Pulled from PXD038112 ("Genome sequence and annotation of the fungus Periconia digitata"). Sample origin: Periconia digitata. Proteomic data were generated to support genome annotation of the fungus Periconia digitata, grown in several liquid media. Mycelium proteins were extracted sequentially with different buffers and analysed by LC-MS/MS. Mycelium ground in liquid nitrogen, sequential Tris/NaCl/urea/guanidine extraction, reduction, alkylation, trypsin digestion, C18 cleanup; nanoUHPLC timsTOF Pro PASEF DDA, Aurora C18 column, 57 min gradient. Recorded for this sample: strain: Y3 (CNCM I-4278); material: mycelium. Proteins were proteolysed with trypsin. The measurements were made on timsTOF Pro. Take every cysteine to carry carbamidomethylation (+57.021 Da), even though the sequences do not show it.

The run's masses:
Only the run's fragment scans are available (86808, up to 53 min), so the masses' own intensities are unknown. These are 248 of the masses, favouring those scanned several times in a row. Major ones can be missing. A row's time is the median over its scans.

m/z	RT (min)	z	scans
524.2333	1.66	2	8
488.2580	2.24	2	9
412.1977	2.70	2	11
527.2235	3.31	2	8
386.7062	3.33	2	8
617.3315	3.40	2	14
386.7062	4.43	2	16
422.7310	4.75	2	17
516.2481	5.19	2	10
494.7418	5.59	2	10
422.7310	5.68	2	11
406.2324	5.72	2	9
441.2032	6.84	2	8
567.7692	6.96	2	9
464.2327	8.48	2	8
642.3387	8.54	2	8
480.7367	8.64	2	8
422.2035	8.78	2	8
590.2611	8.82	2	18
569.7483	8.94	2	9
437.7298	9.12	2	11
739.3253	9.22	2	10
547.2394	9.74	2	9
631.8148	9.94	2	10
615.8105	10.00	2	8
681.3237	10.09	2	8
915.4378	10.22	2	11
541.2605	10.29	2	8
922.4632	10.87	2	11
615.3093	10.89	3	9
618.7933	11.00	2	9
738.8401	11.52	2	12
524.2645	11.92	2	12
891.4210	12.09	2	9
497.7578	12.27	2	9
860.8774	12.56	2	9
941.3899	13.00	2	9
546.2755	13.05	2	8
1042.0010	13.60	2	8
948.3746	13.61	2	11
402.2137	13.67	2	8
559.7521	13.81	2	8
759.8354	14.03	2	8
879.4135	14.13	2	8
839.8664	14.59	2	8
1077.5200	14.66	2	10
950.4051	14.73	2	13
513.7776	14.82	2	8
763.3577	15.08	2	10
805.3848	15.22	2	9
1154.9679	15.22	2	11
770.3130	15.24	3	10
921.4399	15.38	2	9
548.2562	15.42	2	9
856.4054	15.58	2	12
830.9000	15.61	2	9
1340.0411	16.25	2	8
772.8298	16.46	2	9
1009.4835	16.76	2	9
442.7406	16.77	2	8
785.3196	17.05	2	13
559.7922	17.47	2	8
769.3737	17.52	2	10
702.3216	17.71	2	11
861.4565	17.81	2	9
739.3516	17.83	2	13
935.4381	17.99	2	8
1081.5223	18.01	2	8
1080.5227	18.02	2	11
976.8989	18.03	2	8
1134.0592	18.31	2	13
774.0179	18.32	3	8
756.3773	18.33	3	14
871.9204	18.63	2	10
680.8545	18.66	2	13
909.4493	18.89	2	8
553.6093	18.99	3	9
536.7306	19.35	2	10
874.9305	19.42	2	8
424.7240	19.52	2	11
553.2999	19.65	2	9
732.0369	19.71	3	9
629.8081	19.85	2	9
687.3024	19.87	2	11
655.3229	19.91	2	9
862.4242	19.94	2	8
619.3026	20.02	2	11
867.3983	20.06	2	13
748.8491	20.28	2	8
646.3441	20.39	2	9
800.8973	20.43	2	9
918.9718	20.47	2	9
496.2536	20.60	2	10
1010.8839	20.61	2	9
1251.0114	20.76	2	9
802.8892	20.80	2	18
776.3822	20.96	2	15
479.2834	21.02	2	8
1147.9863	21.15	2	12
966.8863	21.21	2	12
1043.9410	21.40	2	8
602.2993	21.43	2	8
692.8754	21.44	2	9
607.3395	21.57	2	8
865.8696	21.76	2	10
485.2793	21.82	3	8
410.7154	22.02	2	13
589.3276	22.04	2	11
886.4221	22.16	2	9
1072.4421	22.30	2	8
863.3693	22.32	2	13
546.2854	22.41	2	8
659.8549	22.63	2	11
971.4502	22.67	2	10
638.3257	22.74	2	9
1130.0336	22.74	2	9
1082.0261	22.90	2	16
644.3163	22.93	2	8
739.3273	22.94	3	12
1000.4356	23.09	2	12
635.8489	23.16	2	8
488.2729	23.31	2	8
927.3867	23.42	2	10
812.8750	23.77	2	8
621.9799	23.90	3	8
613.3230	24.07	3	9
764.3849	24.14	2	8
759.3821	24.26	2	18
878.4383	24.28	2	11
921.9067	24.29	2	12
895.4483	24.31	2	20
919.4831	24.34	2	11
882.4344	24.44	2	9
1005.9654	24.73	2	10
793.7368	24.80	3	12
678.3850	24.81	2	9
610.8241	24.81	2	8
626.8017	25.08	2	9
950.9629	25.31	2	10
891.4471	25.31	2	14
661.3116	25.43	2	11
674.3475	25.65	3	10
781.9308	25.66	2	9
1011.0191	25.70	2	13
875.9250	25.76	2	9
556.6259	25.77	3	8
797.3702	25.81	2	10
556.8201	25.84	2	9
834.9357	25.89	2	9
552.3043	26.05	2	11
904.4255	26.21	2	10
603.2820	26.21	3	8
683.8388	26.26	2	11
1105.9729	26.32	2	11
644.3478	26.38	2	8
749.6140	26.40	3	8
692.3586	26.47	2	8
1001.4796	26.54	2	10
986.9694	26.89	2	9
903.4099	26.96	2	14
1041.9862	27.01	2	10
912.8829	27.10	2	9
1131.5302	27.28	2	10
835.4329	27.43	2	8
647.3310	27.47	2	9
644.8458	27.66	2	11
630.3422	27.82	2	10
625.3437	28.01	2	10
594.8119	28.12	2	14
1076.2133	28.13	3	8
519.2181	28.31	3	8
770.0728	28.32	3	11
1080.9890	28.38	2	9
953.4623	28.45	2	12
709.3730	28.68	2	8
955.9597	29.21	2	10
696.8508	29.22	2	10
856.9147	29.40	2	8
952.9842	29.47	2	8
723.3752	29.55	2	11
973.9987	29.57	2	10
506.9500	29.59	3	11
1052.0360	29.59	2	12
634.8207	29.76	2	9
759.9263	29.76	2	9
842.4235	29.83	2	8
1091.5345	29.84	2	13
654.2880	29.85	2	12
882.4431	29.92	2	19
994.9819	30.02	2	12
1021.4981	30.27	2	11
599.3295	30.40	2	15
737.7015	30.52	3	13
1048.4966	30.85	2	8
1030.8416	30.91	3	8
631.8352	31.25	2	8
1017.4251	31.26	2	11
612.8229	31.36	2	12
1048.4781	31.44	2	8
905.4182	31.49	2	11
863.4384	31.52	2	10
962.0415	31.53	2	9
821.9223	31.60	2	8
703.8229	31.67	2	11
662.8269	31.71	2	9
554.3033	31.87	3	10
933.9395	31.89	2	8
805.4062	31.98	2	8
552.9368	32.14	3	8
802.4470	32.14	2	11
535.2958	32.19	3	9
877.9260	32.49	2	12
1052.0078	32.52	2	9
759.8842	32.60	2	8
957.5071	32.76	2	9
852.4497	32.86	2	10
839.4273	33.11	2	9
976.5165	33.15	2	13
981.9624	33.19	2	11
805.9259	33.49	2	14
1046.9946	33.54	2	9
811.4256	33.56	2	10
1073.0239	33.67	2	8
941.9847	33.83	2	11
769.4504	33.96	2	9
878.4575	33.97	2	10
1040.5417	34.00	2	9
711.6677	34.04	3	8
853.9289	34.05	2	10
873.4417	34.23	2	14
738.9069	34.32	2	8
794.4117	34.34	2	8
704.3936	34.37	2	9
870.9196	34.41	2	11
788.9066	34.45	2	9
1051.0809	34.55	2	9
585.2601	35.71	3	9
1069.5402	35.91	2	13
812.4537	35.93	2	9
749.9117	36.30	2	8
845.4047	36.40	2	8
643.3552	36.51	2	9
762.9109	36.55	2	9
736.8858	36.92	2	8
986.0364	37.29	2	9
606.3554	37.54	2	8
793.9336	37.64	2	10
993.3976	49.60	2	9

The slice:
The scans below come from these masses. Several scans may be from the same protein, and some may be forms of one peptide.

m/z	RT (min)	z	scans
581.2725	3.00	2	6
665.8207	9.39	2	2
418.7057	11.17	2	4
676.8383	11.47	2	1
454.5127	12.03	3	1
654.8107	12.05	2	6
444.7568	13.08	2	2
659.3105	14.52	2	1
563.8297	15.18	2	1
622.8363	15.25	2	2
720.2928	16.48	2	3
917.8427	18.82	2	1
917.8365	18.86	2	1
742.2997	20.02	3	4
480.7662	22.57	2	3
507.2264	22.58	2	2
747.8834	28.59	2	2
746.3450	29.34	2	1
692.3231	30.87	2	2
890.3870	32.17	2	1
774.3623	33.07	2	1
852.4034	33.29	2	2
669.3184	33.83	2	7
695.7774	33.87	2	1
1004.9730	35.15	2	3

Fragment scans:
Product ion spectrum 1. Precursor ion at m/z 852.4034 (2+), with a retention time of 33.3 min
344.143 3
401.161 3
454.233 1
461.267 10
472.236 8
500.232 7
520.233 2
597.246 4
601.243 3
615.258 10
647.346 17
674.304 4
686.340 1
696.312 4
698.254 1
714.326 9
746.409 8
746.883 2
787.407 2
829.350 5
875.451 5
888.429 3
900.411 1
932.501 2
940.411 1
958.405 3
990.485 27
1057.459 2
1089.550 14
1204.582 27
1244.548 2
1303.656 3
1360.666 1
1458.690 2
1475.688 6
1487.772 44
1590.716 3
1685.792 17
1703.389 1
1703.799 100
Proposed peptide: LDDGVDVDEVWGTGVK
P(correct): 0.99
Protein: N-acetyltransferase domain-containing protein (PDIGIT_LOCUS11078, A0A9W4UJU6)
Assigned peaks:
344.143 3 b3
401.161 3 b4
454.233 1 ?
461.267 10 y5
472.236 8 a5
500.232 7 b5
520.233 2 ?
597.246 4 b6-18
601.243 3 ?
615.258 10 b6
647.346 17 y6
674.304 4 ?
686.340 1 ?
696.312 4 b7-18
698.254 1 ?
714.326 9 b7
746.409 8 y7
746.883 2 ?
787.407 2 ?
829.350 5 b8
875.451 5 y8
888.429 3 ?
900.411 1 ?
932.501 2 ?
940.411 1 ?
958.405 3 b9
990.485 27 y9
1057.459 2 b10
1089.550 14 y10
1204.582 27 y11
1244.548 2 ?
1303.656 3 y12
1360.666 1 y13
1458.690 2 ?
1475.688 6 y14
1487.772 44 ?
1590.716 3 y15
1685.792 17 ?
1703.389 1 ?
1703.799 100 precursor

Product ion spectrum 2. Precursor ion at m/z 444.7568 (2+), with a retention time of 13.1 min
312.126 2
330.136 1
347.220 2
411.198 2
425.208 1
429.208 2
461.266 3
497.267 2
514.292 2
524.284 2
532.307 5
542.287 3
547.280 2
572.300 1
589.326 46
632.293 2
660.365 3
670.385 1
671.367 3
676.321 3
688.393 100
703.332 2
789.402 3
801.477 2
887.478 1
Proposed peptide: SIVGANSIK
P(correct): 0.99
Protein: 6-phosphogluconate dehydrogenase, decarboxylating (PDIGIT_LOCUS8259, A0A9W4XRT0)
Assigned peaks:
312.126 2 ?
330.136 1 internal-GANS
347.220 2 ?
411.198 2 ?
425.208 1 ?
429.208 2 ?
461.266 3 y4
497.267 2 ?
514.292 2 y5-18
524.284 2 b6-18
532.307 5 y5
542.287 3 b6
547.280 2 ?
572.300 1 y6-17
589.326 46 y6
632.293 2 ?
660.365 3 ?
670.385 1 y7-18
671.367 3 y7-17
676.321 3 ?
688.393 100 y7
703.332 2 ?
789.402 3 ?
801.477 2 y8
887.478 1 ?

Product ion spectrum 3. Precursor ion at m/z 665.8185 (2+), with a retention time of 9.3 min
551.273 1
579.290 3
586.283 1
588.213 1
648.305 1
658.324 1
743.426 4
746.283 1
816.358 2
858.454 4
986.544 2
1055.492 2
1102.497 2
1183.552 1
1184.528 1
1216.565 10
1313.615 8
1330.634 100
Proposed peptide: NDDKDGTPIVEK
P(correct): 0.90
Protein: 6-phosphogluconate dehydrogenase, decarboxylating (PDIGIT_LOCUS8259, A0A9W4XRT0)
Assigned peaks:
551.273 1 ?
579.290 3 ?
586.283 1 ?
588.213 1 b5
648.305 1 ?
658.324 1 ?
743.426 4 y7
746.283 1 b7
816.358 2 ?
858.454 4 y8
986.544 2 y9
1055.492 2 b10
1102.497 2 ?
1183.552 1 ?
1184.528 1 b11
1216.565 10 ?
1313.615 8 ?
1330.634 100 precursor

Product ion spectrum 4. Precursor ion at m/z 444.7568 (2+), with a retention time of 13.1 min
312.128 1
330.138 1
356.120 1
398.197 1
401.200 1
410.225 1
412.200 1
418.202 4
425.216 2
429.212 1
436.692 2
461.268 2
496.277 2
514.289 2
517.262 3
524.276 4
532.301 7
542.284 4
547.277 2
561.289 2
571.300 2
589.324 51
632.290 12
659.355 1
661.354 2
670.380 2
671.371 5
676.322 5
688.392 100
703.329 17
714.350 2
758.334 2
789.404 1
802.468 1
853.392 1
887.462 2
Same precursor as scan 2 and at about the same time. The peaks in common include that scan's b6, y4, y5, y6 and y7.
Proposed peptide: SIVGANSIK
P(correct): 0.99
Protein: 6-phosphogluconate dehydrogenase, decarboxylating (PDIGIT_LOCUS8259, A0A9W4XRT0)
Assigned peaks:
312.128 1 ?
330.138 1 internal-GANS
356.120 1 ?
398.197 1 ?
401.200 1 ?
410.225 1 ?
412.200 1 ?
418.202 4 ?
425.216 2 ?
429.212 1 ?
436.692 2 ?
461.268 2 y4
496.277 2 ?
514.289 2 y5-18
517.262 3 ?
524.276 4 b6-18
532.301 7 y5
542.284 4 b6
547.277 2 ?
561.289 2 ?
571.300 2 ?
589.324 51 y6
632.290 12 ?
659.355 1 ?
661.354 2 ?
670.380 2 y7-18
671.371 5 y7-17
676.322 5 ?
688.392 100 y7
703.329 17 ?
714.350 2 ?
758.334 2 ?
789.404 1 ?
802.468 1 ?
853.392 1 ?
887.462 2 ?

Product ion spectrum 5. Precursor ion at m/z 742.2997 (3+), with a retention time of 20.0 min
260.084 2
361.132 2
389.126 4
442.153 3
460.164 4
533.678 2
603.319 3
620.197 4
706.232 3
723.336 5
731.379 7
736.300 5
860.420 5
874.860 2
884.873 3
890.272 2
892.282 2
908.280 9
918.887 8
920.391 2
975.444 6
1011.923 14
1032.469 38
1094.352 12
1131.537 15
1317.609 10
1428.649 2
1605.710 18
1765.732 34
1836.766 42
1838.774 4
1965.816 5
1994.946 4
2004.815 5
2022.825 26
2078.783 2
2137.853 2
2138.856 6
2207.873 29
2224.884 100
Proposed peptide: SDGEACCQWVGDEGAGHYVK
P(correct): 0.99
Protein: 6-phosphogluconate dehydrogenase, decarboxylating (PDIGIT_LOCUS8259, A0A9W4XRT0)
Assigned peaks:
260.084 2 b3
361.132 2 a4
389.126 4 b4
442.153 3 b5-18
460.164 4 b5
533.678 2 ?
603.319 3 y5
620.197 4 b6
706.232 3 ?
723.336 5 y13(2+)
731.379 7 y7
736.300 5 precursor-18(3+)
860.420 5 y8
874.860 2 y15-17(2+)
884.873 3 ?
890.272 2 b8-18
892.282 2 ?
908.280 9 b8
918.887 8 y16(2+)
920.391 2 ?
975.444 6 y9
1011.923 14 y18(2+)
1032.469 38 y10
1094.352 12 b9
1131.537 15 y11
1317.609 10 y12
1428.649 2 y13-17
1605.710 18 y14
1765.732 34 y15
1836.766 42 y16
1838.774 4 ?
1965.816 5 y17
1994.946 4 ?
2004.815 5 y18-18
2022.825 26 y18
2078.783 2 b19
2137.853 2 y19
2138.856 6 ?
2207.873 29 ?
2224.884 100 precursor

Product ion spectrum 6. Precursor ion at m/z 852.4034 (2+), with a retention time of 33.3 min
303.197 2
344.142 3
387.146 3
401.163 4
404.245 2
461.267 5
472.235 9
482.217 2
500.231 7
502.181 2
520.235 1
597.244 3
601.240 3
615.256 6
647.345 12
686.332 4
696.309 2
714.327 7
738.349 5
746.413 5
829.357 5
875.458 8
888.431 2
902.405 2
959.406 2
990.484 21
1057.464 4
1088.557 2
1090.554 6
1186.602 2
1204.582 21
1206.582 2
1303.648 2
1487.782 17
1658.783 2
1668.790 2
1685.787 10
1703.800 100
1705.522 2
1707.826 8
Same precursor as scan 1 and at about the same time. Shared peaks include that scan's b10, y5, y6, y7, y8, y9, y11 and y12.
Proposed peptide: LDDGVDVDEVWGTGVK
P(correct): 0.99
Protein: N-acetyltransferase domain-containing protein (PDIGIT_LOCUS11078, A0A9W4UJU6)
Assigned peaks:
303.197 2 y3
344.142 3 b3
387.146 3 internal-DDGV
401.163 4 b4
404.245 2 y4
461.267 5 y5
472.235 9 a5
482.217 2 b5-18
500.231 7 b5
502.181 2 ?
520.235 1 ?
597.244 3 b6-18
601.240 3 ?
615.256 6 b6
647.345 12 y6
686.332 4 a7
696.309 2 b7-18
714.327 7 b7
738.349 5 y14(2+)
746.413 5 y7
829.357 5 b8
875.458 8 y8
888.431 2 ?
902.405 2 ?
959.406 2 ?
990.484 21 y9
1057.464 4 b10
1088.557 2 ?
1090.554 6 ?
1186.602 2 ?
1204.582 21 y11
1206.582 2 ?
1303.648 2 y12
1487.782 17 ?
1658.783 2 ?
1668.790 2 ?
1685.787 10 ?
1703.800 100 precursor
1705.522 2 ?
1707.826 8 ?

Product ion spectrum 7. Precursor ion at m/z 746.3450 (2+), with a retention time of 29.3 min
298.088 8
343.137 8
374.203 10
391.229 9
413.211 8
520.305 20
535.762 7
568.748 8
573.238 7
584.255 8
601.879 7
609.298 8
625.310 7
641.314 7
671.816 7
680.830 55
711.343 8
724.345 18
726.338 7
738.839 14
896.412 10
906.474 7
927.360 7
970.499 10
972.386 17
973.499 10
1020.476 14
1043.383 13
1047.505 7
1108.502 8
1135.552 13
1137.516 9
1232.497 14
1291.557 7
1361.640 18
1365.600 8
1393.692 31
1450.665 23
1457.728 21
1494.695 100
Proposed peptide: MPGGNEEAWPYIK
P(correct): 0.65
Protein: 6-phosphogluconate dehydrogenase, decarboxylating (PDIGIT_LOCUS8259, A0A9W4XRT0), if the peptide is right
Assigned peaks:
298.088 8 ?
343.137 8 b4
374.203 10 internal-PYI
391.229 9 ?
413.211 8 ?
520.305 20 y4
535.762 7 ?
568.748 8 ?
573.238 7 ?
584.255 8 ?
601.879 7 ?
609.298 8 ?
625.310 7 ?
641.314 7 ?
671.816 7 y12-18(2+)
680.830 55 y12(2+)
711.343 8 ?
724.345 18 ?
726.338 7 ?
738.839 14 ?
896.412 10 ?
906.474 7 y7
927.360 7 ?
970.499 10 ?
972.386 17 b9
973.499 10 ?
1020.476 14 ?
1043.383 13 ?
1047.505 7 ?
1108.502 8 ?
1135.552 13 ?
1137.516 9 ?
1232.497 14 b11
1291.557 7 ?
1361.640 18 ?
1365.600 8 ?
1393.692 31 ?
1450.665 23 ?
1457.728 21 ?
1494.695 100 ?

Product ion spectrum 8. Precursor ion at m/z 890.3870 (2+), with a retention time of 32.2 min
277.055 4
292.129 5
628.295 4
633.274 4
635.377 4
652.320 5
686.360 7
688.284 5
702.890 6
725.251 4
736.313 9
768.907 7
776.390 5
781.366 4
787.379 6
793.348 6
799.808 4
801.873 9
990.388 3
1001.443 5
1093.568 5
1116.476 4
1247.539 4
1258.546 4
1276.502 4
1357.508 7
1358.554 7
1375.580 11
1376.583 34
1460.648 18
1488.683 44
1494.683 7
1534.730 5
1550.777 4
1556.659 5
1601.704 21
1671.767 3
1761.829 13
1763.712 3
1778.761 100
Proposed peptide: MVHNGIEYGDMQLIC
P(correct): 0.99
Protein: 6-phosphogluconate dehydrogenase, decarboxylating (PDIGIT_LOCUS8259, A0A9W4XRT0)
Assigned peaks:
277.055 4 ?
292.129 5 y2
628.295 4 ?
633.274 4 ?
635.377 4 ?
652.320 5 b6
686.360 7 ?
688.284 5 b12(2+)
702.890 6 ?
725.251 4 ?
736.313 9 b13-17(2+)
768.907 7 ?
776.390 5 ?
781.366 4 b7
787.379 6 ?
793.348 6 ?
799.808 4 ?
801.873 9 ?
990.388 3 ?
1001.443 5 b9
1093.568 5 ?
1116.476 4 b10
1247.539 4 b11
1258.546 4 ?
1276.502 4 ?
1357.508 7 ?
1358.554 7 b12-17
1375.580 11 b12
1376.583 34 ?
1460.648 18 ?
1488.683 44 b13
1494.683 7 ?
1534.730 5 ?
1550.777 4 ?
1556.659 5 ?
1601.704 21 ?
1671.767 3 ?
1761.829 13 ?
1763.712 3 ?
1778.761 100 ?

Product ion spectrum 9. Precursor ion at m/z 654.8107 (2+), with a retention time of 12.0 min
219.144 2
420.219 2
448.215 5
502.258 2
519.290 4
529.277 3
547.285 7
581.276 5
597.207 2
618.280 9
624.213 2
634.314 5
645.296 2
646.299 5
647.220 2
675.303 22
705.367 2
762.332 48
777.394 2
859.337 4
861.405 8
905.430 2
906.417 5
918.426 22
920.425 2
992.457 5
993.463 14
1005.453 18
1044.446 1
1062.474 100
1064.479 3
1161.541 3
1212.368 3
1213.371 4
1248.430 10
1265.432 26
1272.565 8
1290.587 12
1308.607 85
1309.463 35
Proposed peptide: FVGSGVSGGEEGAR
P(correct): 0.99
Protein: 6-phosphogluconate dehydrogenase, decarboxylating (PDIGIT_LOCUS8259, A0A9W4XRT0)
Assigned peaks:
219.144 2 a2
420.219 2 a5
448.215 5 b5
502.258 2 ?
519.290 4 a6
529.277 3 b6-18
547.285 7 b6
581.276 5 y13(2+)
597.207 2 ?
618.280 9 y6
624.213 2 ?
634.314 5 b7
645.296 2 ?
646.299 5 precursor-17(2+)
647.220 2 ?
675.303 22 y7
705.367 2 ?
762.332 48 y8
777.394 2 ?
859.337 4 ?
861.405 8 y9
905.430 2 ?
906.417 5 ?
918.426 22 y10
920.425 2 ?
992.457 5 ?
993.463 14 ?
1005.453 18 y11
1044.446 1 ?
1062.474 100 y12
1064.479 3 ?
1161.541 3 y13
1212.368 3 ?
1213.371 4 ?
1248.430 10 ?
1265.432 26 ?
1272.565 8 ?
1290.587 12 ?
1308.607 85 precursor
1309.463 35 ?

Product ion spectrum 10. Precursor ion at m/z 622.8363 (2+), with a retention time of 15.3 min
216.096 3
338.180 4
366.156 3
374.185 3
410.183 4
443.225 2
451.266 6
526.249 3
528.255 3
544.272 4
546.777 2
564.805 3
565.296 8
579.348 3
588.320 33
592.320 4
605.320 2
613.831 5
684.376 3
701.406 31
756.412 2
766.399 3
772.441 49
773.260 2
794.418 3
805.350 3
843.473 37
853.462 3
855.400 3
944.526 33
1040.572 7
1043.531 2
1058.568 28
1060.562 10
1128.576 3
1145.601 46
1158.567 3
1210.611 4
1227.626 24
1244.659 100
Proposed peptide: VSNTAALHLYR
P(correct): 0.99
Protein: N-acetyltransferase domain-containing protein (PDIGIT_LOCUS11078, A0A9W4UJU6)
Assigned peaks:
216.096 3 internal-NT
338.180 4 y2
366.156 3 ?
374.185 3 ?
410.183 4 ?
443.225 2 ?
451.266 6 y3
526.249 3 ?
528.255 3 ?
544.272 4 b6
546.777 2 ?
564.805 3 ?
565.296 8 ?
579.348 3 ?
588.320 33 y4
592.320 4 ?
605.320 2 ?
613.831 5 precursor-18(2+)
684.376 3 y5-17
701.406 31 y5
756.412 2 ?
766.399 3 ?
772.441 49 y6
773.260 2 ?
794.418 3 b8
805.350 3 ?
843.473 37 y7
853.462 3 ?
855.400 3 ?
944.526 33 y8
1040.572 7 ?
1043.531 2 ?
1058.568 28 y9
1060.562 10 ?
1128.576 3 y10-17
1145.601 46 y10
1158.567 3 ?
1210.611 4 ?
1227.626 24 ?
1244.659 100 ?

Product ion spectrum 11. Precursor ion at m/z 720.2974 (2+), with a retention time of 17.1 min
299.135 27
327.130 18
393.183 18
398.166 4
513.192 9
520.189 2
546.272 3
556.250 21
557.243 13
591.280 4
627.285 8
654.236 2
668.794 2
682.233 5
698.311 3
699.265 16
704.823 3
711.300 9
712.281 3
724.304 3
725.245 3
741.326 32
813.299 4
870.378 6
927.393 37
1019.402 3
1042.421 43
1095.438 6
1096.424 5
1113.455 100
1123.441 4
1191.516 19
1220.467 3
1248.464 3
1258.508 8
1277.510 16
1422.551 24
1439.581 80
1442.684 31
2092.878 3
Proposed peptide: YYADGENAYSMR
P(correct): 0.99
Protein: N-acetyltransferase domain-containing protein (PDIGIT_LOCUS11078, A0A9W4UJU6)
Assigned peaks:
299.135 27 a2
327.130 18 b2
393.183 18 y3
398.166 4 b3
513.192 9 b4
520.189 2 ?
546.272 3 ?
556.250 21 y4
557.243 13 y10(2+)
591.280 4 ?
627.285 8 y5
654.236 2 ?
668.794 2 ?
682.233 5 ?
698.311 3 ?
699.265 16 b6
704.823 3 ?
711.300 9 precursor-18(2+)
712.281 3 ?
724.304 3 y6-17
725.245 3 ?
741.326 32 y6
813.299 4 b7
870.378 6 y7
927.393 37 y8
1019.402 3 ?
1042.421 43 y9
1095.438 6 y10-18
1096.424 5 y10-17
1113.455 100 y10
1123.441 4 ?
1191.516 19 ?
1220.467 3 ?
1248.464 3 b11-17
1258.508 8 y11-18
1277.510 16 ?
1422.551 24 ?
1439.581 80 precursor
1442.684 31 ?
2092.878 3 ?

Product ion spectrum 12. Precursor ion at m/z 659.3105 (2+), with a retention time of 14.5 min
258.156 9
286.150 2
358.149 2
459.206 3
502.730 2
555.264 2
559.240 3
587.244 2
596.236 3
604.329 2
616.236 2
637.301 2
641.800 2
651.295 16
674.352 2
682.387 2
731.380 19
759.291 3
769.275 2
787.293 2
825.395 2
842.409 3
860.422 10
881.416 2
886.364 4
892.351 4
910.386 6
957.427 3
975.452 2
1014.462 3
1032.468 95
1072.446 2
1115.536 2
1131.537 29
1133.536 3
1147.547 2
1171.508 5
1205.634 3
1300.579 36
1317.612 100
Against scan 5, this peptide measures about 907.27 Da lighter. Shared peaks include scan 5's y7, y8, y9, y10 and y11. Shifted by that mass: that scan's b19 to 1171.508 (b11 here).
Proposed peptide: WVGDEGAGHYVK
P(correct): 0.99
Protein: 6-phosphogluconate dehydrogenase, decarboxylating (PDIGIT_LOCUS8259, A0A9W4XRT0)
Assigned peaks:
258.156 9 a2
286.150 2 b2
358.149 2 internal-GHY
459.206 3 ?
502.730 2 ?
555.264 2 ?
559.240 3 ?
587.244 2 b5
596.236 3 ?
604.329 2 ?
616.236 2 ?
637.301 2 ?
641.800 2 ?
651.295 16 ?
674.352 2 y6
682.387 2 ?
731.380 19 y7
759.291 3 ?
769.275 2 ?
787.293 2 ?
825.395 2 ?
842.409 3 y8-18
860.422 10 y8
881.416 2 ?
886.364 4 ?
892.351 4 ?
910.386 6 ?
957.427 3 y9-18
975.452 2 y9
1014.462 3 y10-18
1032.468 95 y10
1072.446 2 b10
1115.536 2 ?
1131.537 29 y11
1133.536 3 ?
1147.547 2 ?
1171.508 5 b11
1205.634 3 ?
1300.579 36 ?
1317.612 100 precursor

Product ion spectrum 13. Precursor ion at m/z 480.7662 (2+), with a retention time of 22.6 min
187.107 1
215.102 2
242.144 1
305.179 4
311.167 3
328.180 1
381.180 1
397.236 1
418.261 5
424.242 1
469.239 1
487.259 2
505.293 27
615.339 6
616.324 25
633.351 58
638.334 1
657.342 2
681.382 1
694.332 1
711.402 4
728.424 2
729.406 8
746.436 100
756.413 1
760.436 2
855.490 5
Proposed peptide: DVLQSISAK
P(correct): 0.99
Protein: 6-phosphogluconate dehydrogenase, decarboxylating (PDIGIT_LOCUS8259, A0A9W4XRT0)
Assigned peaks:
187.107 1 a2
215.102 2 b2
242.144 1 ?
305.179 4 y3
311.167 3 ?
328.180 1 b3
381.180 1 ?
397.236 1 ?
418.261 5 y4
424.242 1 ?
469.239 1 ?
487.259 2 ?
505.293 27 y5
615.339 6 y6-18
616.324 25 y6-17
633.351 58 y6
638.334 1 ?
657.342 2 ?
681.382 1 ?
694.332 1 ?
711.402 4 ?
728.424 2 y7-18
729.406 8 y7-17
746.436 100 y7
756.413 1 ?
760.436 2 ?
855.490 5 ?

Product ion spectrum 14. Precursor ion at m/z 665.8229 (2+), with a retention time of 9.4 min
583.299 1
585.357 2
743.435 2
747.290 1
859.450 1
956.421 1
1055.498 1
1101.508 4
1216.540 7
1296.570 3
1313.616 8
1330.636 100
Proposed peptide: NDDKDGTPIVEK
P(correct): 0.90
Protein: 6-phosphogluconate dehydrogenase, decarboxylating (PDIGIT_LOCUS8259, A0A9W4XRT0)
Assigned peaks:
583.299 1 ?
585.357 2 y5
743.435 2 y7
747.290 1 ?
859.450 1 ?
956.421 1 b9
1055.498 1 b10
1101.508 4 ?
1216.540 7 ?
1296.570 3 ?
1313.616 8 ?
1330.636 100 ?

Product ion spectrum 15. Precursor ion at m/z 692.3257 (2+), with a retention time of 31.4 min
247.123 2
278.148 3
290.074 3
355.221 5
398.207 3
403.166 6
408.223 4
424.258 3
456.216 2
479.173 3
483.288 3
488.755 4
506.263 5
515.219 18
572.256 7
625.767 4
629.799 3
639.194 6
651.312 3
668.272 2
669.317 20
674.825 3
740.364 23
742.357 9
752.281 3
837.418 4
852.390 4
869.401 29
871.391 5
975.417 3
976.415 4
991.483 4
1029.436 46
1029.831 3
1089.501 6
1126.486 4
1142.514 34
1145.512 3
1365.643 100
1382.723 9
Proposed peptide: QLICEAYDIMK
P(correct): 0.99
Protein: 6-phosphogluconate dehydrogenase, decarboxylating (PDIGIT_LOCUS8259, A0A9W4XRT0)
Assigned peaks:
247.123 2 ?
278.148 3 y2
290.074 3 ?
355.221 5 ?
398.207 3 ?
403.166 6 ?
408.223 4 ?
424.258 3 ?
456.216 2 ?
479.173 3 internal-EAYD
483.288 3 ?
488.755 4 ?
506.263 5 y4
515.219 18 y8(2+)
572.256 7 ?
625.767 4 ?
629.799 3 ?
639.194 6 ?
651.312 3 y5-18
668.272 2 ?
669.317 20 y5
674.825 3 ?
740.364 23 y6
742.357 9 ?
752.281 3 ?
837.418 4 ?
852.390 4 y7-17
869.401 29 y7
871.391 5 ?
975.417 3 b8-18
976.415 4 b8-17
991.483 4 ?
1029.436 46 y8
1029.831 3 ?
1089.501 6 b9-17
1126.486 4 ?
1142.514 34 y9
1145.512 3 ?
1365.643 100 ?
1382.723 9 ?

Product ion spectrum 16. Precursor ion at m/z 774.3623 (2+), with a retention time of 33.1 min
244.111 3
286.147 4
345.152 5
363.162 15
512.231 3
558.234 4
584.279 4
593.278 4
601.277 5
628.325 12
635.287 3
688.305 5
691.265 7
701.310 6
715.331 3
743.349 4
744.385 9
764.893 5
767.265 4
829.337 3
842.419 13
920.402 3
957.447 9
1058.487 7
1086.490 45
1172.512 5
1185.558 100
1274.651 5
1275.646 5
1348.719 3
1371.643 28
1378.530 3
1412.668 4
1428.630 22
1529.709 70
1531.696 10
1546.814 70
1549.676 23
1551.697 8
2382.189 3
Proposed peptide: KLDDGVDVDEVWGT
P(correct): 0.99
Protein: N-acetyltransferase domain-containing protein (PDIGIT_LOCUS11078, A0A9W4UJU6)
Assigned peaks:
244.111 3 ?
286.147 4 ?
345.152 5 y3-18
363.162 15 y3
512.231 3 b5-17
558.234 4 ?
584.279 4 b11-18(2+)
593.278 4 b11(2+)
601.277 5 ?
628.325 12 b6
635.287 3 ?
688.305 5 ?
691.265 7 ?
701.310 6 ?
715.331 3 ?
743.349 4 b7
744.385 9 ?
764.893 5 ?
767.265 4 ?
829.337 3 ?
842.419 13 b8
920.402 3 y8
957.447 9 b9
1058.487 7 y10-18
1086.490 45 b10
1172.512 5 ?
1185.558 100 b11
1274.651 5 ?
1275.646 5 ?
1348.719 3 ?
1371.643 28 b12
1378.530 3 ?
1412.668 4 ?
1428.630 22 b13
1529.709 70 ?
1531.696 10 ?
1546.814 70 ?
1549.676 23 ?
1551.697 8 ?
2382.189 3 ?

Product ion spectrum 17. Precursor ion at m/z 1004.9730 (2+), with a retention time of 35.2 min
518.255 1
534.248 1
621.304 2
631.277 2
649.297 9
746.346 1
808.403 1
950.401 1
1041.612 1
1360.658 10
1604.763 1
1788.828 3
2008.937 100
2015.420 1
Proposed peptide: YGPSIMPGGNEEAWPYIK
P(correct): 0.90
Protein: 6-phosphogluconate dehydrogenase, decarboxylating (PDIGIT_LOCUS8259, A0A9W4XRT0)
Assigned peaks:
518.255 1 b5
534.248 1 ?
621.304 2 a6
631.277 2 b6-18
649.297 9 b6
746.346 1 b7
808.403 1 ?
950.401 1 ?
1041.612 1 ?
1360.658 10 y12
1604.763 1 y14
1788.828 3 y16
2008.937 100 precursor
2015.420 1 ?

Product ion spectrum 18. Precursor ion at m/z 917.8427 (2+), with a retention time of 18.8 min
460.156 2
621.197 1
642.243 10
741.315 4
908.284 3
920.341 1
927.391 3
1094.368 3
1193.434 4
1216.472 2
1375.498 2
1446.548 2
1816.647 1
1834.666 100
Against scan 5, the neutral mass is about 390.21 Da lighter. Shared peaks include scan 5's b8 and b9. Shifted by that mass: scan 5's y11 to 741.315 (y8 here), y12 to 927.391 (y9 here), y15 to 1375.498 (y12 here), y16 to 1446.548 (y13 here).
Proposed peptide: SDGEACCQWVGDEGAGH
P(correct): 0.90
Protein: 6-phosphogluconate dehydrogenase, decarboxylating (PDIGIT_LOCUS8259, A0A9W4XRT0)
Assigned peaks:
460.156 2 ?
621.197 1 ?
642.243 10 y7
741.315 4 y8
908.284 3 b8
920.341 1 ?
927.391 3 y9
1094.368 3 b9
1193.434 4 b10
1216.472 2 ?
1375.498 2 y12
1446.548 2 y13
1816.647 1 ?
1834.666 100 precursor

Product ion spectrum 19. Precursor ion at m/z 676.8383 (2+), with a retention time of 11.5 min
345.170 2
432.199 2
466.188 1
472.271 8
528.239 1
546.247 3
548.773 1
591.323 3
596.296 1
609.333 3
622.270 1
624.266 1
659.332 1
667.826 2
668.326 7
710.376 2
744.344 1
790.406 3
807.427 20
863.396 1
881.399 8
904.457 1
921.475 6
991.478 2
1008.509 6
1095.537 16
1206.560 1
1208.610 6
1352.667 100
Proposed peptide: SGLSSNPTHPLDK
P(correct): 0.99
Protein: Uncharacterized protein (PDIGIT_LOCUS13174, A0A9W4USM7)
Assigned peaks:
345.170 2 b4
432.199 2 b9-18(2+)
466.188 1 ?
472.271 8 y4
528.239 1 b6-18
546.247 3 b6
548.773 1 ?
591.323 3 y5-18
596.296 1 y11-17(2+)
609.333 3 y5
622.270 1 ?
624.266 1 ?
659.332 1 ?
667.826 2 precursor-18(2+)
668.326 7 precursor-17(2+)
710.376 2 y6
744.344 1 b8
790.406 3 y7-17
807.427 20 y7
863.396 1 b9-18
881.399 8 b9
904.457 1 y8-17
921.475 6 y8
991.478 2 y9-17
1008.509 6 y9
1095.537 16 y10
1206.560 1 b12
1208.610 6 y11
1352.667 100 precursor

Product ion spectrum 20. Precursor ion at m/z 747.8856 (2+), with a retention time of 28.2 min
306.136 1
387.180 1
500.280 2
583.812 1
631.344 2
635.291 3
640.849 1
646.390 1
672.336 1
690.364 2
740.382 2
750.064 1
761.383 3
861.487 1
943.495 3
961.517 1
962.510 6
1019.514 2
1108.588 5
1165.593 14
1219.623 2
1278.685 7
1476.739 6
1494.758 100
Proposed peptide: DTLGFTVDKIEEK
P(correct): 0.99
Protein: N-acetyltransferase domain-containing protein (PDIGIT_LOCUS11078, A0A9W4UJU6)
Assigned peaks:
306.136 1 ?
387.180 1 b4
500.280 2 y4-18
583.812 1 ?
631.344 2 y11-17(2+)
635.291 3 b6
640.849 1 ?
646.390 1 ?
672.336 1 ?
690.364 2 y12(2+)
740.382 2 ?
750.064 1 ?
761.383 3 y6
861.487 1 ?
943.495 3 y8-18
961.517 1 y8
962.510 6 ?
1019.514 2 ?
1108.588 5 y9
1165.593 14 y10
1219.623 2 b11
1278.685 7 y11
1476.739 6 ?
1494.758 100 precursor

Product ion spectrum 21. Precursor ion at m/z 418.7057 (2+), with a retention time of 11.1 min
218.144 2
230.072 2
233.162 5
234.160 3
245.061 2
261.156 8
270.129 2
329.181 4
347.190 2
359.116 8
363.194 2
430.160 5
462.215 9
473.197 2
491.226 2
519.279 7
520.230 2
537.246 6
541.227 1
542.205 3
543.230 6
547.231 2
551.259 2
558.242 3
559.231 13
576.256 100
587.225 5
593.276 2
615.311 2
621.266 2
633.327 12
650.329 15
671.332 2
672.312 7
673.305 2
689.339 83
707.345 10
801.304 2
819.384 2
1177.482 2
Proposed peptide: FLNDEAK
P(correct): 0.90
Protein: 6-phosphogluconate dehydrogenase, decarboxylating (PDIGIT_LOCUS8259, A0A9W4XRT0)
Assigned peaks:
218.144 2 ?
230.072 2 ?
233.162 5 a2
234.160 3 ?
245.061 2 ?
261.156 8 b2
270.129 2 ?
329.181 4 y3-18
347.190 2 y3
359.116 8 internal-NDE
363.194 2 ?
430.160 5 ?
462.215 9 y4
473.197 2 b4-17
491.226 2 ?
519.279 7 ?
520.230 2 ?
537.246 6 ?
541.227 1 ?
542.205 3 ?
543.230 6 ?
547.231 2 ?
551.259 2 ?
558.242 3 y5-18
559.231 13 y5-17
576.256 100 y5
587.225 5 ?
593.276 2 ?
615.311 2 ?
621.266 2 ?
633.327 12 ?
650.329 15 ?
671.332 2 y6-18
672.312 7 y6-17
673.305 2 ?
689.339 83 y6
707.345 10 ?
801.304 2 ?
819.384 2 ?
1177.482 2 ?

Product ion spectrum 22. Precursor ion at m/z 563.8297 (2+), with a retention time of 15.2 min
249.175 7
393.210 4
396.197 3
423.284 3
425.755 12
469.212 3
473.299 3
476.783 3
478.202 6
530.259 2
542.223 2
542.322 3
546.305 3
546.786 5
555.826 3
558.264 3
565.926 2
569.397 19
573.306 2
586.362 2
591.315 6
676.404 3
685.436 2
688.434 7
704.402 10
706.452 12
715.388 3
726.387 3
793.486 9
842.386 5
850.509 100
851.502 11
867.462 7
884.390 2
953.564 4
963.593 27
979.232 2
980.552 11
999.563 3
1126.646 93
Proposed peptide: YIGSHPVLIK
P(correct): 0.99
Protein: RRM domain-containing protein (PDIGIT_LOCUS8258, A0A9W4XNR4)
Assigned peaks:
249.175 7 ?
393.210 4 ?
396.197 3 ?
423.284 3 ?
425.755 12 y8(2+)
469.212 3 ?
473.299 3 y9-18(2+)
476.783 3 ?
478.202 6 ?
530.259 2 ?
542.223 2 ?
542.322 3 ?
546.305 3 ?
546.786 5 ?
555.826 3 ?
558.264 3 b5
565.926 2 ?
569.397 19 y5
573.306 2 ?
586.362 2 ?
591.315 6 ?
676.404 3 ?
685.436 2 ?
688.434 7 ?
704.402 10 ?
706.452 12 y6
715.388 3 ?
726.387 3 ?
793.486 9 y7
842.386 5 ?
850.509 100 y8
851.502 11 ?
867.462 7 b8
884.390 2 ?
953.564 4 ?
963.593 27 y9
979.232 2 ?
980.552 11 b9
999.563 3 ?
1126.646 93 precursor

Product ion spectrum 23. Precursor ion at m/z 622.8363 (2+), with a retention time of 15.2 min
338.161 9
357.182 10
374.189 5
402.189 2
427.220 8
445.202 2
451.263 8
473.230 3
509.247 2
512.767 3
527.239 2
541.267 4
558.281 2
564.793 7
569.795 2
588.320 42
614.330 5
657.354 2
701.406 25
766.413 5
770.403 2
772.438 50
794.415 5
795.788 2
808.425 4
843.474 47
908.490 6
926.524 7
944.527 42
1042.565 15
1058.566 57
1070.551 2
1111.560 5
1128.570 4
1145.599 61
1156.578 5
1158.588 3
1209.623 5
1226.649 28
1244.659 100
Same precursor as scan 10 and at about the same time. Shared peaks include that scan's y3, y4, y5, y6, y7, y8, y9 and y10.
Proposed peptide: VSNTAALHLYR
P(correct): 0.99
Protein: N-acetyltransferase domain-containing protein (PDIGIT_LOCUS11078, A0A9W4UJU6)
Assigned peaks:
338.161 9 ?
357.182 10 ?
374.189 5 ?
402.189 2 b4
427.220 8 ?
445.202 2 ?
451.263 8 y3
473.230 3 b5
509.247 2 ?
512.767 3 ?
527.239 2 b6-17
541.267 4 ?
558.281 2 ?
564.793 7 y10-17(2+)
569.795 2 ?
588.320 42 y4
614.330 5 precursor-17(2+)
657.354 2 b7
701.406 25 y5
766.413 5 a8
770.403 2 ?
772.438 50 y6
794.415 5 b8
795.788 2 ?
808.425 4 ?
843.474 47 y7
908.490 6 ?
926.524 7 y8-18
944.527 42 y8
1042.565 15 a10
1058.566 57 y9
1070.551 2 b10
1111.560 5 ?
1128.570 4 y10-17
1145.599 61 y10
1156.578 5 ?
1158.588 3 ?
1209.623 5 ?
1226.649 28 ?
1244.659 100 precursor

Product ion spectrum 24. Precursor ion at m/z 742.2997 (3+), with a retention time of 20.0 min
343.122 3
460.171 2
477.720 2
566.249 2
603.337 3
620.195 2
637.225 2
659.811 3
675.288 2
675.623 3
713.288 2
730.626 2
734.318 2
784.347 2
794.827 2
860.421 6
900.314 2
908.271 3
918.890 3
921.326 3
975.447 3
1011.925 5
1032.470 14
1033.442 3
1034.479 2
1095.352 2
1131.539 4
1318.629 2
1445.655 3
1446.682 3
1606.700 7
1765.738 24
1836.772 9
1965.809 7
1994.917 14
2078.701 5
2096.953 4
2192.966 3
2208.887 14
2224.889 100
The same precursor as scan 5 and at about the same time. The peaks in common include that scan's y9, y10, y11, y15, y16, y16(2+), y17 and y18(2+).
Proposed peptide: SDGEACCQWVGDEGAGHYVK
P(correct): 0.99
Protein: 6-phosphogluconate dehydrogenase, decarboxylating (PDIGIT_LOCUS8259, A0A9W4XRT0)
Assigned peaks:
343.122 3 ?
460.171 2 b5
477.720 2 ?
566.249 2 ?
603.337 3 ?
620.195 2 b6
637.225 2 ?
659.811 3 ?
675.288 2 ?
675.623 3 ?
713.288 2 y19(3+)
730.626 2 ?
734.318 2 ?
784.347 2 ?
794.827 2 ?
860.421 6 y8
900.314 2 b17-17(2+)
908.271 3 ?
918.890 3 y16(2+)
921.326 3 ?
975.447 3 y9
1011.925 5 y18(2+)
1032.470 14 y10
1033.442 3 ?
1034.479 2 ?
1095.352 2 ?
1131.539 4 y11
1318.629 2 ?
1445.655 3 ?
1446.682 3 ?
1606.700 7 ?
1765.738 24 y15
1836.772 9 y16
1965.809 7 y17
1994.917 14 ?
2078.701 5 ?
2096.953 4 ?
2192.966 3 ?
2208.887 14 ?
2224.889 100 precursor

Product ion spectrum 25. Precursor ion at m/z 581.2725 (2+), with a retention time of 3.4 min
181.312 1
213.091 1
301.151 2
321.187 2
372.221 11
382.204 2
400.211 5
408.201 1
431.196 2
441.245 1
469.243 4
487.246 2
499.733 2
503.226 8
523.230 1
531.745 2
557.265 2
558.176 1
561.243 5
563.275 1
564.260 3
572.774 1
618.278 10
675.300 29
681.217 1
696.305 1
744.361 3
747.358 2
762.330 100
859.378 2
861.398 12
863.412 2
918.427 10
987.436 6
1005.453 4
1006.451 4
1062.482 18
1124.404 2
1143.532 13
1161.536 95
Compared with scan 9, the neutral mass is about 147.08 Da lighter. Recurring here: that scan's y6, y7, y8, y9, y10, y11 and y12. Shifted by that mass: scan 9's b6 to 400.211 (b5 here), b7 to 487.246 (b6 here).
Proposed peptide: VGSGVSGGEEGAR
P(correct): 0.99
Protein: 6-phosphogluconate dehydrogenase, decarboxylating (PDIGIT_LOCUS8259, A0A9W4XRT0)
Assigned peaks:
181.312 1 ?
213.091 1 ?
301.151 2 b4
321.187 2 ?
372.221 11 a5
382.204 2 b5-18
400.211 5 b5
408.201 1 ?
431.196 2 y9(2+)
441.245 1 ?
469.243 4 b6-18
487.246 2 b6
499.733 2 ?
503.226 8 y11(2+)
523.230 1 y12-17(2+)
531.745 2 y12(2+)
557.265 2 ?
558.176 1 ?
561.243 5 ?
563.275 1 ?
564.260 3 ?
572.774 1 precursor-17(2+)
618.278 10 y6
675.300 29 y7
681.217 1 ?
696.305 1 ?
744.361 3 ?
747.358 2 ?
762.330 100 y8
859.378 2 b10
861.398 12 y9
863.412 2 ?
918.427 10 y10
987.436 6 b12
1005.453 4 y11
1006.451 4 y11 M+1
1062.482 18 y12
1124.404 2 ?
1143.532 13 ?
1161.536 95 precursor

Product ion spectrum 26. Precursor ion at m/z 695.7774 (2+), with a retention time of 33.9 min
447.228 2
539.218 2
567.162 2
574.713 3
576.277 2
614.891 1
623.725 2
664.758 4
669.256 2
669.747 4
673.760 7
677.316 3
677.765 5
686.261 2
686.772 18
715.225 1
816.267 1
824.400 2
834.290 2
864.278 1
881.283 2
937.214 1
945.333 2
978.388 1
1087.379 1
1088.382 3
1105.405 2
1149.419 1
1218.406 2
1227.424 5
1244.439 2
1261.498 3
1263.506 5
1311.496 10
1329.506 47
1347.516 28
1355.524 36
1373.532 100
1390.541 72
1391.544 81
Proposed peptide: EIGDVFTEWNK with an iron(III) ion in place of three protons (+52.911 Da); the site is not settled
P(correct): 0.40
Protein: 6-phosphogluconate dehydrogenase, decarboxylating (PDIGIT_LOCUS8259, A0A9W4XRT0), if the peptide is right
Assigned peaks:
447.228 2 y3
539.218 2 ?
567.162 2 b5
574.713 3 y9(2+)
576.277 2 y4
614.891 1 ?
623.725 2 ?
664.758 4 ?
669.256 2 ?
669.747 4 ?
673.760 7 ?
677.316 3 y5
677.765 5 ?
686.261 2 ?
686.772 18 precursor-18(2+)
715.225 1 ?
816.267 1 ?
824.400 2 y6
834.290 2 ?
864.278 1 ?
881.283 2 ?
937.214 1 ?
945.333 2 ?
978.388 1 ?
1087.379 1 ?
1088.382 3 ?
1105.405 2 ?
1149.419 1 ?
1218.406 2 ?
1227.424 5 b10-17
1244.439 2 b10
1261.498 3 y10
1263.506 5 ?
1311.496 10 ?
1329.506 47 ?
1347.516 28 ?
1355.524 36 ?
1373.532 100 ?
1390.541 72 precursor
1391.544 81 precursor M+1

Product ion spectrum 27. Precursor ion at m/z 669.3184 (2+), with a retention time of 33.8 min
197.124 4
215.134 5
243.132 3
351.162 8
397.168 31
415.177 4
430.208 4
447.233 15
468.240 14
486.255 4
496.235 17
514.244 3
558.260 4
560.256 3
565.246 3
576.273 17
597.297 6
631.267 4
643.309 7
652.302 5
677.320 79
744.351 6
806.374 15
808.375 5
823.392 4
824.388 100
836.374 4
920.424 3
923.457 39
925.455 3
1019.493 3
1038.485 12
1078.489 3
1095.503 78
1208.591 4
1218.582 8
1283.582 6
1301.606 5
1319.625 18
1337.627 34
Proposed peptide: EIGDVFTEWNK
P(correct): 0.99
Protein: 6-phosphogluconate dehydrogenase, decarboxylating (PDIGIT_LOCUS8259, A0A9W4XRT0)
Assigned peaks:
197.124 4 ?
215.134 5 ?
243.132 3 b2
351.162 8 ?
397.168 31 b4-18
415.177 4 b4
430.208 4 y3-17
447.233 15 y3
468.240 14 ?
486.255 4 a5
496.235 17 b5-18
514.244 3 b5
558.260 4 y4-18
560.256 3 ?
565.246 3 ?
576.273 17 y4
597.297 6 ?
631.267 4 ?
643.309 7 b6-18
652.302 5 ?
677.320 79 y5
744.351 6 b7-18
806.374 15 y6-18
808.375 5 ?
823.392 4 ?
824.388 100 y6
836.374 4 ?
920.424 3 ?
923.457 39 y7
925.455 3 ?
1019.493 3 ?
1038.485 12 y8
1078.489 3 ?
1095.503 78 y9
1208.591 4 y10
1218.582 8 ?
1283.582 6 ?
1301.606 5 ?
1319.625 18 ?
1337.627 34 precursor

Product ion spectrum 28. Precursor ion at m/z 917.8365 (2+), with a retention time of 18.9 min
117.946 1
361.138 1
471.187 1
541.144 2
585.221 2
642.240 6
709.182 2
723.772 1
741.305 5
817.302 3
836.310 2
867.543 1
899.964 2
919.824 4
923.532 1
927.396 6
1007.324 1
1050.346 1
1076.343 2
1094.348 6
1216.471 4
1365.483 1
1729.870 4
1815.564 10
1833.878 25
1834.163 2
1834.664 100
The same precursor as scan 18 and at about the same time. Shared peaks include scan 18's b9, y7, y8 and y9.
Proposed peptide: SDGEACCQWVGDEGAGH
P(correct): 0.90
Protein: 6-phosphogluconate dehydrogenase, decarboxylating (PDIGIT_LOCUS8259, A0A9W4XRT0)
Assigned peaks:
117.946 1 ?
361.138 1 ?
471.187 1 ?
541.144 2 ?
585.221 2 y6
642.240 6 y7
709.182 2 ?
723.772 1 y13(2+)
741.305 5 y8
817.302 3 ?
836.310 2 ?
867.543 1 ?
899.964 2 ?
919.824 4 ?
923.532 1 ?
927.396 6 y9
1007.324 1 ?
1050.346 1 ?
1076.343 2 b9-18
1094.348 6 b9
1216.471 4 ?
1365.483 1 b12
1729.870 4 ?
1815.564 10 ?
1833.878 25 ?
1834.163 2 ?
1834.664 100 precursor

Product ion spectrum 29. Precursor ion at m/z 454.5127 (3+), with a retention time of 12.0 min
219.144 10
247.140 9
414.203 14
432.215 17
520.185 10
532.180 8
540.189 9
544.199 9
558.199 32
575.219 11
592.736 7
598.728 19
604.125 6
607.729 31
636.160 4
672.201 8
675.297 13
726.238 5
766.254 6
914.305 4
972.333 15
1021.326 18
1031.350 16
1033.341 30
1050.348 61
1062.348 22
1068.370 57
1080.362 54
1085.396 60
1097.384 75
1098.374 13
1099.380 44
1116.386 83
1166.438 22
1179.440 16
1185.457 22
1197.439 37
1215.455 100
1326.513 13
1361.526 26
Proposed peptide: FVGSGVSGGEEGAR + an iron(III) ion in place of three protons (+52.911 Da) (site open)
P(correct): 0.40
Protein: 6-phosphogluconate dehydrogenase, decarboxylating (PDIGIT_LOCUS8259, A0A9W4XRT0), if the peptide is right
Assigned peaks:
219.144 10 a2
247.140 9 b2
414.203 14 y4-18
432.215 17 y4
520.185 10 ?
532.180 8 ?
540.189 9 ?
544.199 9 ?
558.199 32 y12(2+)
575.219 11 ?
592.736 7 ?
598.728 19 y13-18(2+)
604.125 6 ?
607.729 31 y13(2+)
636.160 4 ?
672.201 8 ?
675.297 13 ?
726.238 5 ?
766.254 6 ?
914.305 4 y9
972.333 15 ?
1021.326 18 ?
1031.350 16 ?
1033.341 30 ?
1050.348 61 ?
1062.348 22 ?
1068.370 57 ?
1080.362 54 ?
1085.396 60 ?
1097.384 75 y12-18
1098.374 13 b12-18
1099.380 44 ?
1116.386 83 b12
1166.438 22 ?
1179.440 16 ?
1185.457 22 ?
1197.439 37 y13-17
1215.455 100 ?
1326.513 13 ?
1361.526 26 ?

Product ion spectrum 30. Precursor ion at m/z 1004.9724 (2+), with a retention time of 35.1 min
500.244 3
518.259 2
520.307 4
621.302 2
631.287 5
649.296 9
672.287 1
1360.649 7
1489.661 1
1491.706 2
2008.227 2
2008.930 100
The same precursor as scan 17 and at about the same time. Recurring here: that scan's b5, b6 and y12.
Proposed peptide: YGPSIMPGGNEEAWPYIK
P(correct): 0.60
Protein: 6-phosphogluconate dehydrogenase, decarboxylating (PDIGIT_LOCUS8259, A0A9W4XRT0), if the peptide is right
Assigned peaks:
500.244 3 b5-18
518.259 2 b5
520.307 4 y4
621.302 2 a6
631.287 5 b6-18
649.296 9 b6
672.287 1 ?
1360.649 7 y12
1489.661 1 b14
1491.706 2 y13
2008.227 2 ?
2008.930 100 precursor

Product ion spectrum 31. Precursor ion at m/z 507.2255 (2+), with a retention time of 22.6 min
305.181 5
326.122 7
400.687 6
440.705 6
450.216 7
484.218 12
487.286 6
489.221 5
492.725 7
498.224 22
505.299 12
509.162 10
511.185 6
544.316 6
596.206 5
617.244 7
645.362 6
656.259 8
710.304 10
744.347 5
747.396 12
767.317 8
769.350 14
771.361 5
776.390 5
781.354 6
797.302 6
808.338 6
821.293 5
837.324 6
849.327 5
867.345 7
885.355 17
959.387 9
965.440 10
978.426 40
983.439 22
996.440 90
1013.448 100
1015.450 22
Proposed peptide: DVLQSISAK and an iron(III) ion in place of three protons (+52.911 Da), position not fixed by the fragments
P(correct): 0.35
Protein: 6-phosphogluconate dehydrogenase, decarboxylating (PDIGIT_LOCUS8259, A0A9W4XRT0), if the peptide is right
Assigned peaks:
305.181 5 y3
326.122 7 ?
400.687 6 ?
440.705 6 ?
450.216 7 ?
484.218 12 ?
487.286 6 y5-18
489.221 5 ?
492.725 7 ?
498.224 22 precursor-18(2+)
505.299 12 y5
509.162 10 b4
511.185 6 ?
544.316 6 ?
596.206 5 ?
617.244 7 ?
645.362 6 ?
656.259 8 ?
710.304 10 ?
744.347 5 ?
747.396 12 ?
767.317 8 ?
769.350 14 ?
771.361 5 ?
776.390 5 ?
781.354 6 ?
797.302 6 ?
808.338 6 ?
821.293 5 ?
837.324 6 ?
849.327 5 b8-18
867.345 7 b8
885.355 17 ?
959.387 9 ?
965.440 10 ?
978.426 40 ?
983.439 22 ?
996.440 90 ?
1013.448 100 precursor
1015.450 22 ?

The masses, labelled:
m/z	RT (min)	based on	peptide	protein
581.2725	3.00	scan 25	VGSGVSGGEEGAR	6-phosphogluconate dehydrogenase, decarboxylating (A0A9W4XRT0)
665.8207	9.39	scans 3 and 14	NDDKDGTPIVEK	6-phosphogluconate dehydrogenase, decarboxylating (A0A9W4XRT0)
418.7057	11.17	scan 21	FLNDEAK	6-phosphogluconate dehydrogenase, decarboxylating (A0A9W4XRT0)
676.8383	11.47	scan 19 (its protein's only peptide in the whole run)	SGLSSNPTHPLDK	Uncharacterized protein (A0A9W4USM7) (rests on one peptide)
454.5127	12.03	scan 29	FVGSGVSGGEEGAR and an iron(III) ion in place of three protons (+52.911 Da), position not fixed by the fragments (only a guess)	6-phosphogluconate dehydrogenase, decarboxylating (A0A9W4XRT0), if the peptide is right
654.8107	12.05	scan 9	FVGSGVSGGEEGAR	6-phosphogluconate dehydrogenase, decarboxylating (A0A9W4XRT0)
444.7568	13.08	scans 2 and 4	SIVGANSIK	6-phosphogluconate dehydrogenase, decarboxylating (A0A9W4XRT0)
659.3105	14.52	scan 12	WVGDEGAGHYVK	6-phosphogluconate dehydrogenase, decarboxylating (A0A9W4XRT0)
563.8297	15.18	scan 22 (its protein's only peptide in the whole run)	YIGSHPVLIK	RRM domain-containing protein (A0A9W4XNR4) (rests on one peptide)
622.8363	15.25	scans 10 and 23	VSNTAALHLYR	N-acetyltransferase domain-containing protein (A0A9W4UJU6)
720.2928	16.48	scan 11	YYADGENAYSMR	N-acetyltransferase domain-containing protein (A0A9W4UJU6)
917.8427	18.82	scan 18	SDGEACCQWVGDEGAGH	6-phosphogluconate dehydrogenase, decarboxylating (A0A9W4XRT0)
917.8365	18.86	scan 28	SDGEACCQWVGDEGAGH	6-phosphogluconate dehydrogenase, decarboxylating (A0A9W4XRT0)
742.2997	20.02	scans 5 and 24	SDGEACCQWVGDEGAGHYVK	6-phosphogluconate dehydrogenase, decarboxylating (A0A9W4XRT0)
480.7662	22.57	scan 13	DVLQSISAK	6-phosphogluconate dehydrogenase, decarboxylating (A0A9W4XRT0)
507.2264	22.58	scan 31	DVLQSISAK + an iron(III) ion in place of three protons (+52.911 Da) (site open) (only a guess)	6-phosphogluconate dehydrogenase, decarboxylating (A0A9W4XRT0), if the peptide is right
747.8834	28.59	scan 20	DTLGFTVDKIEEK	N-acetyltransferase domain-containing protein (A0A9W4UJU6)
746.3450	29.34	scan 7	MPGGNEEAWPYIK (uncertain)	6-phosphogluconate dehydrogenase, decarboxylating (A0A9W4XRT0), if the peptide is right
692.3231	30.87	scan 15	QLICEAYDIMK	6-phosphogluconate dehydrogenase, decarboxylating (A0A9W4XRT0)
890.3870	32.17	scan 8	MVHNGIEYGDMQLIC	6-phosphogluconate dehydrogenase, decarboxylating (A0A9W4XRT0)
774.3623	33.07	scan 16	KLDDGVDVDEVWGT	N-acetyltransferase domain-containing protein (A0A9W4UJU6)
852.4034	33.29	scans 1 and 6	LDDGVDVDEVWGTGVK	N-acetyltransferase domain-containing protein (A0A9W4UJU6)
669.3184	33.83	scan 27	EIGDVFTEWNK	6-phosphogluconate dehydrogenase, decarboxylating (A0A9W4XRT0)
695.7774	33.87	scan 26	EIGDVFTEWNK plus an iron(III) ion in place of three protons (+52.911 Da), site not determined (only a guess)	6-phosphogluconate dehydrogenase, decarboxylating (A0A9W4XRT0), if the peptide is right
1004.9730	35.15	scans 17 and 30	YGPSIMPGGNEEAWPYIK	6-phosphogluconate dehydrogenase, decarboxylating (A0A9W4XRT0)

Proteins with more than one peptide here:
- Scans 1, 6, 10, 11, 16, 20 and 23: 5 peptides of N-acetyltransferase domain-containing protein (PDIGIT_LOCUS11078, A0A9W4UJU6). These scans cover residues 123-158 and 170-186 of its 230 residues.
- Scans 2, 3, 4, 5, 8, 9, 12, 13, 14, 15, 17, 18, 21, 24, 25, 27 and 28: 13 peptides of 6-phosphogluconate dehydrogenase, decarboxylating (PDIGIT_LOCUS8259, A0A9W4XRT0). These scans cover residues 44-50, 53-61, 127-209, 218-228 and 246-257 of its 493 residues. Scans 7, 26, 29, 30 and 31 may belong here too.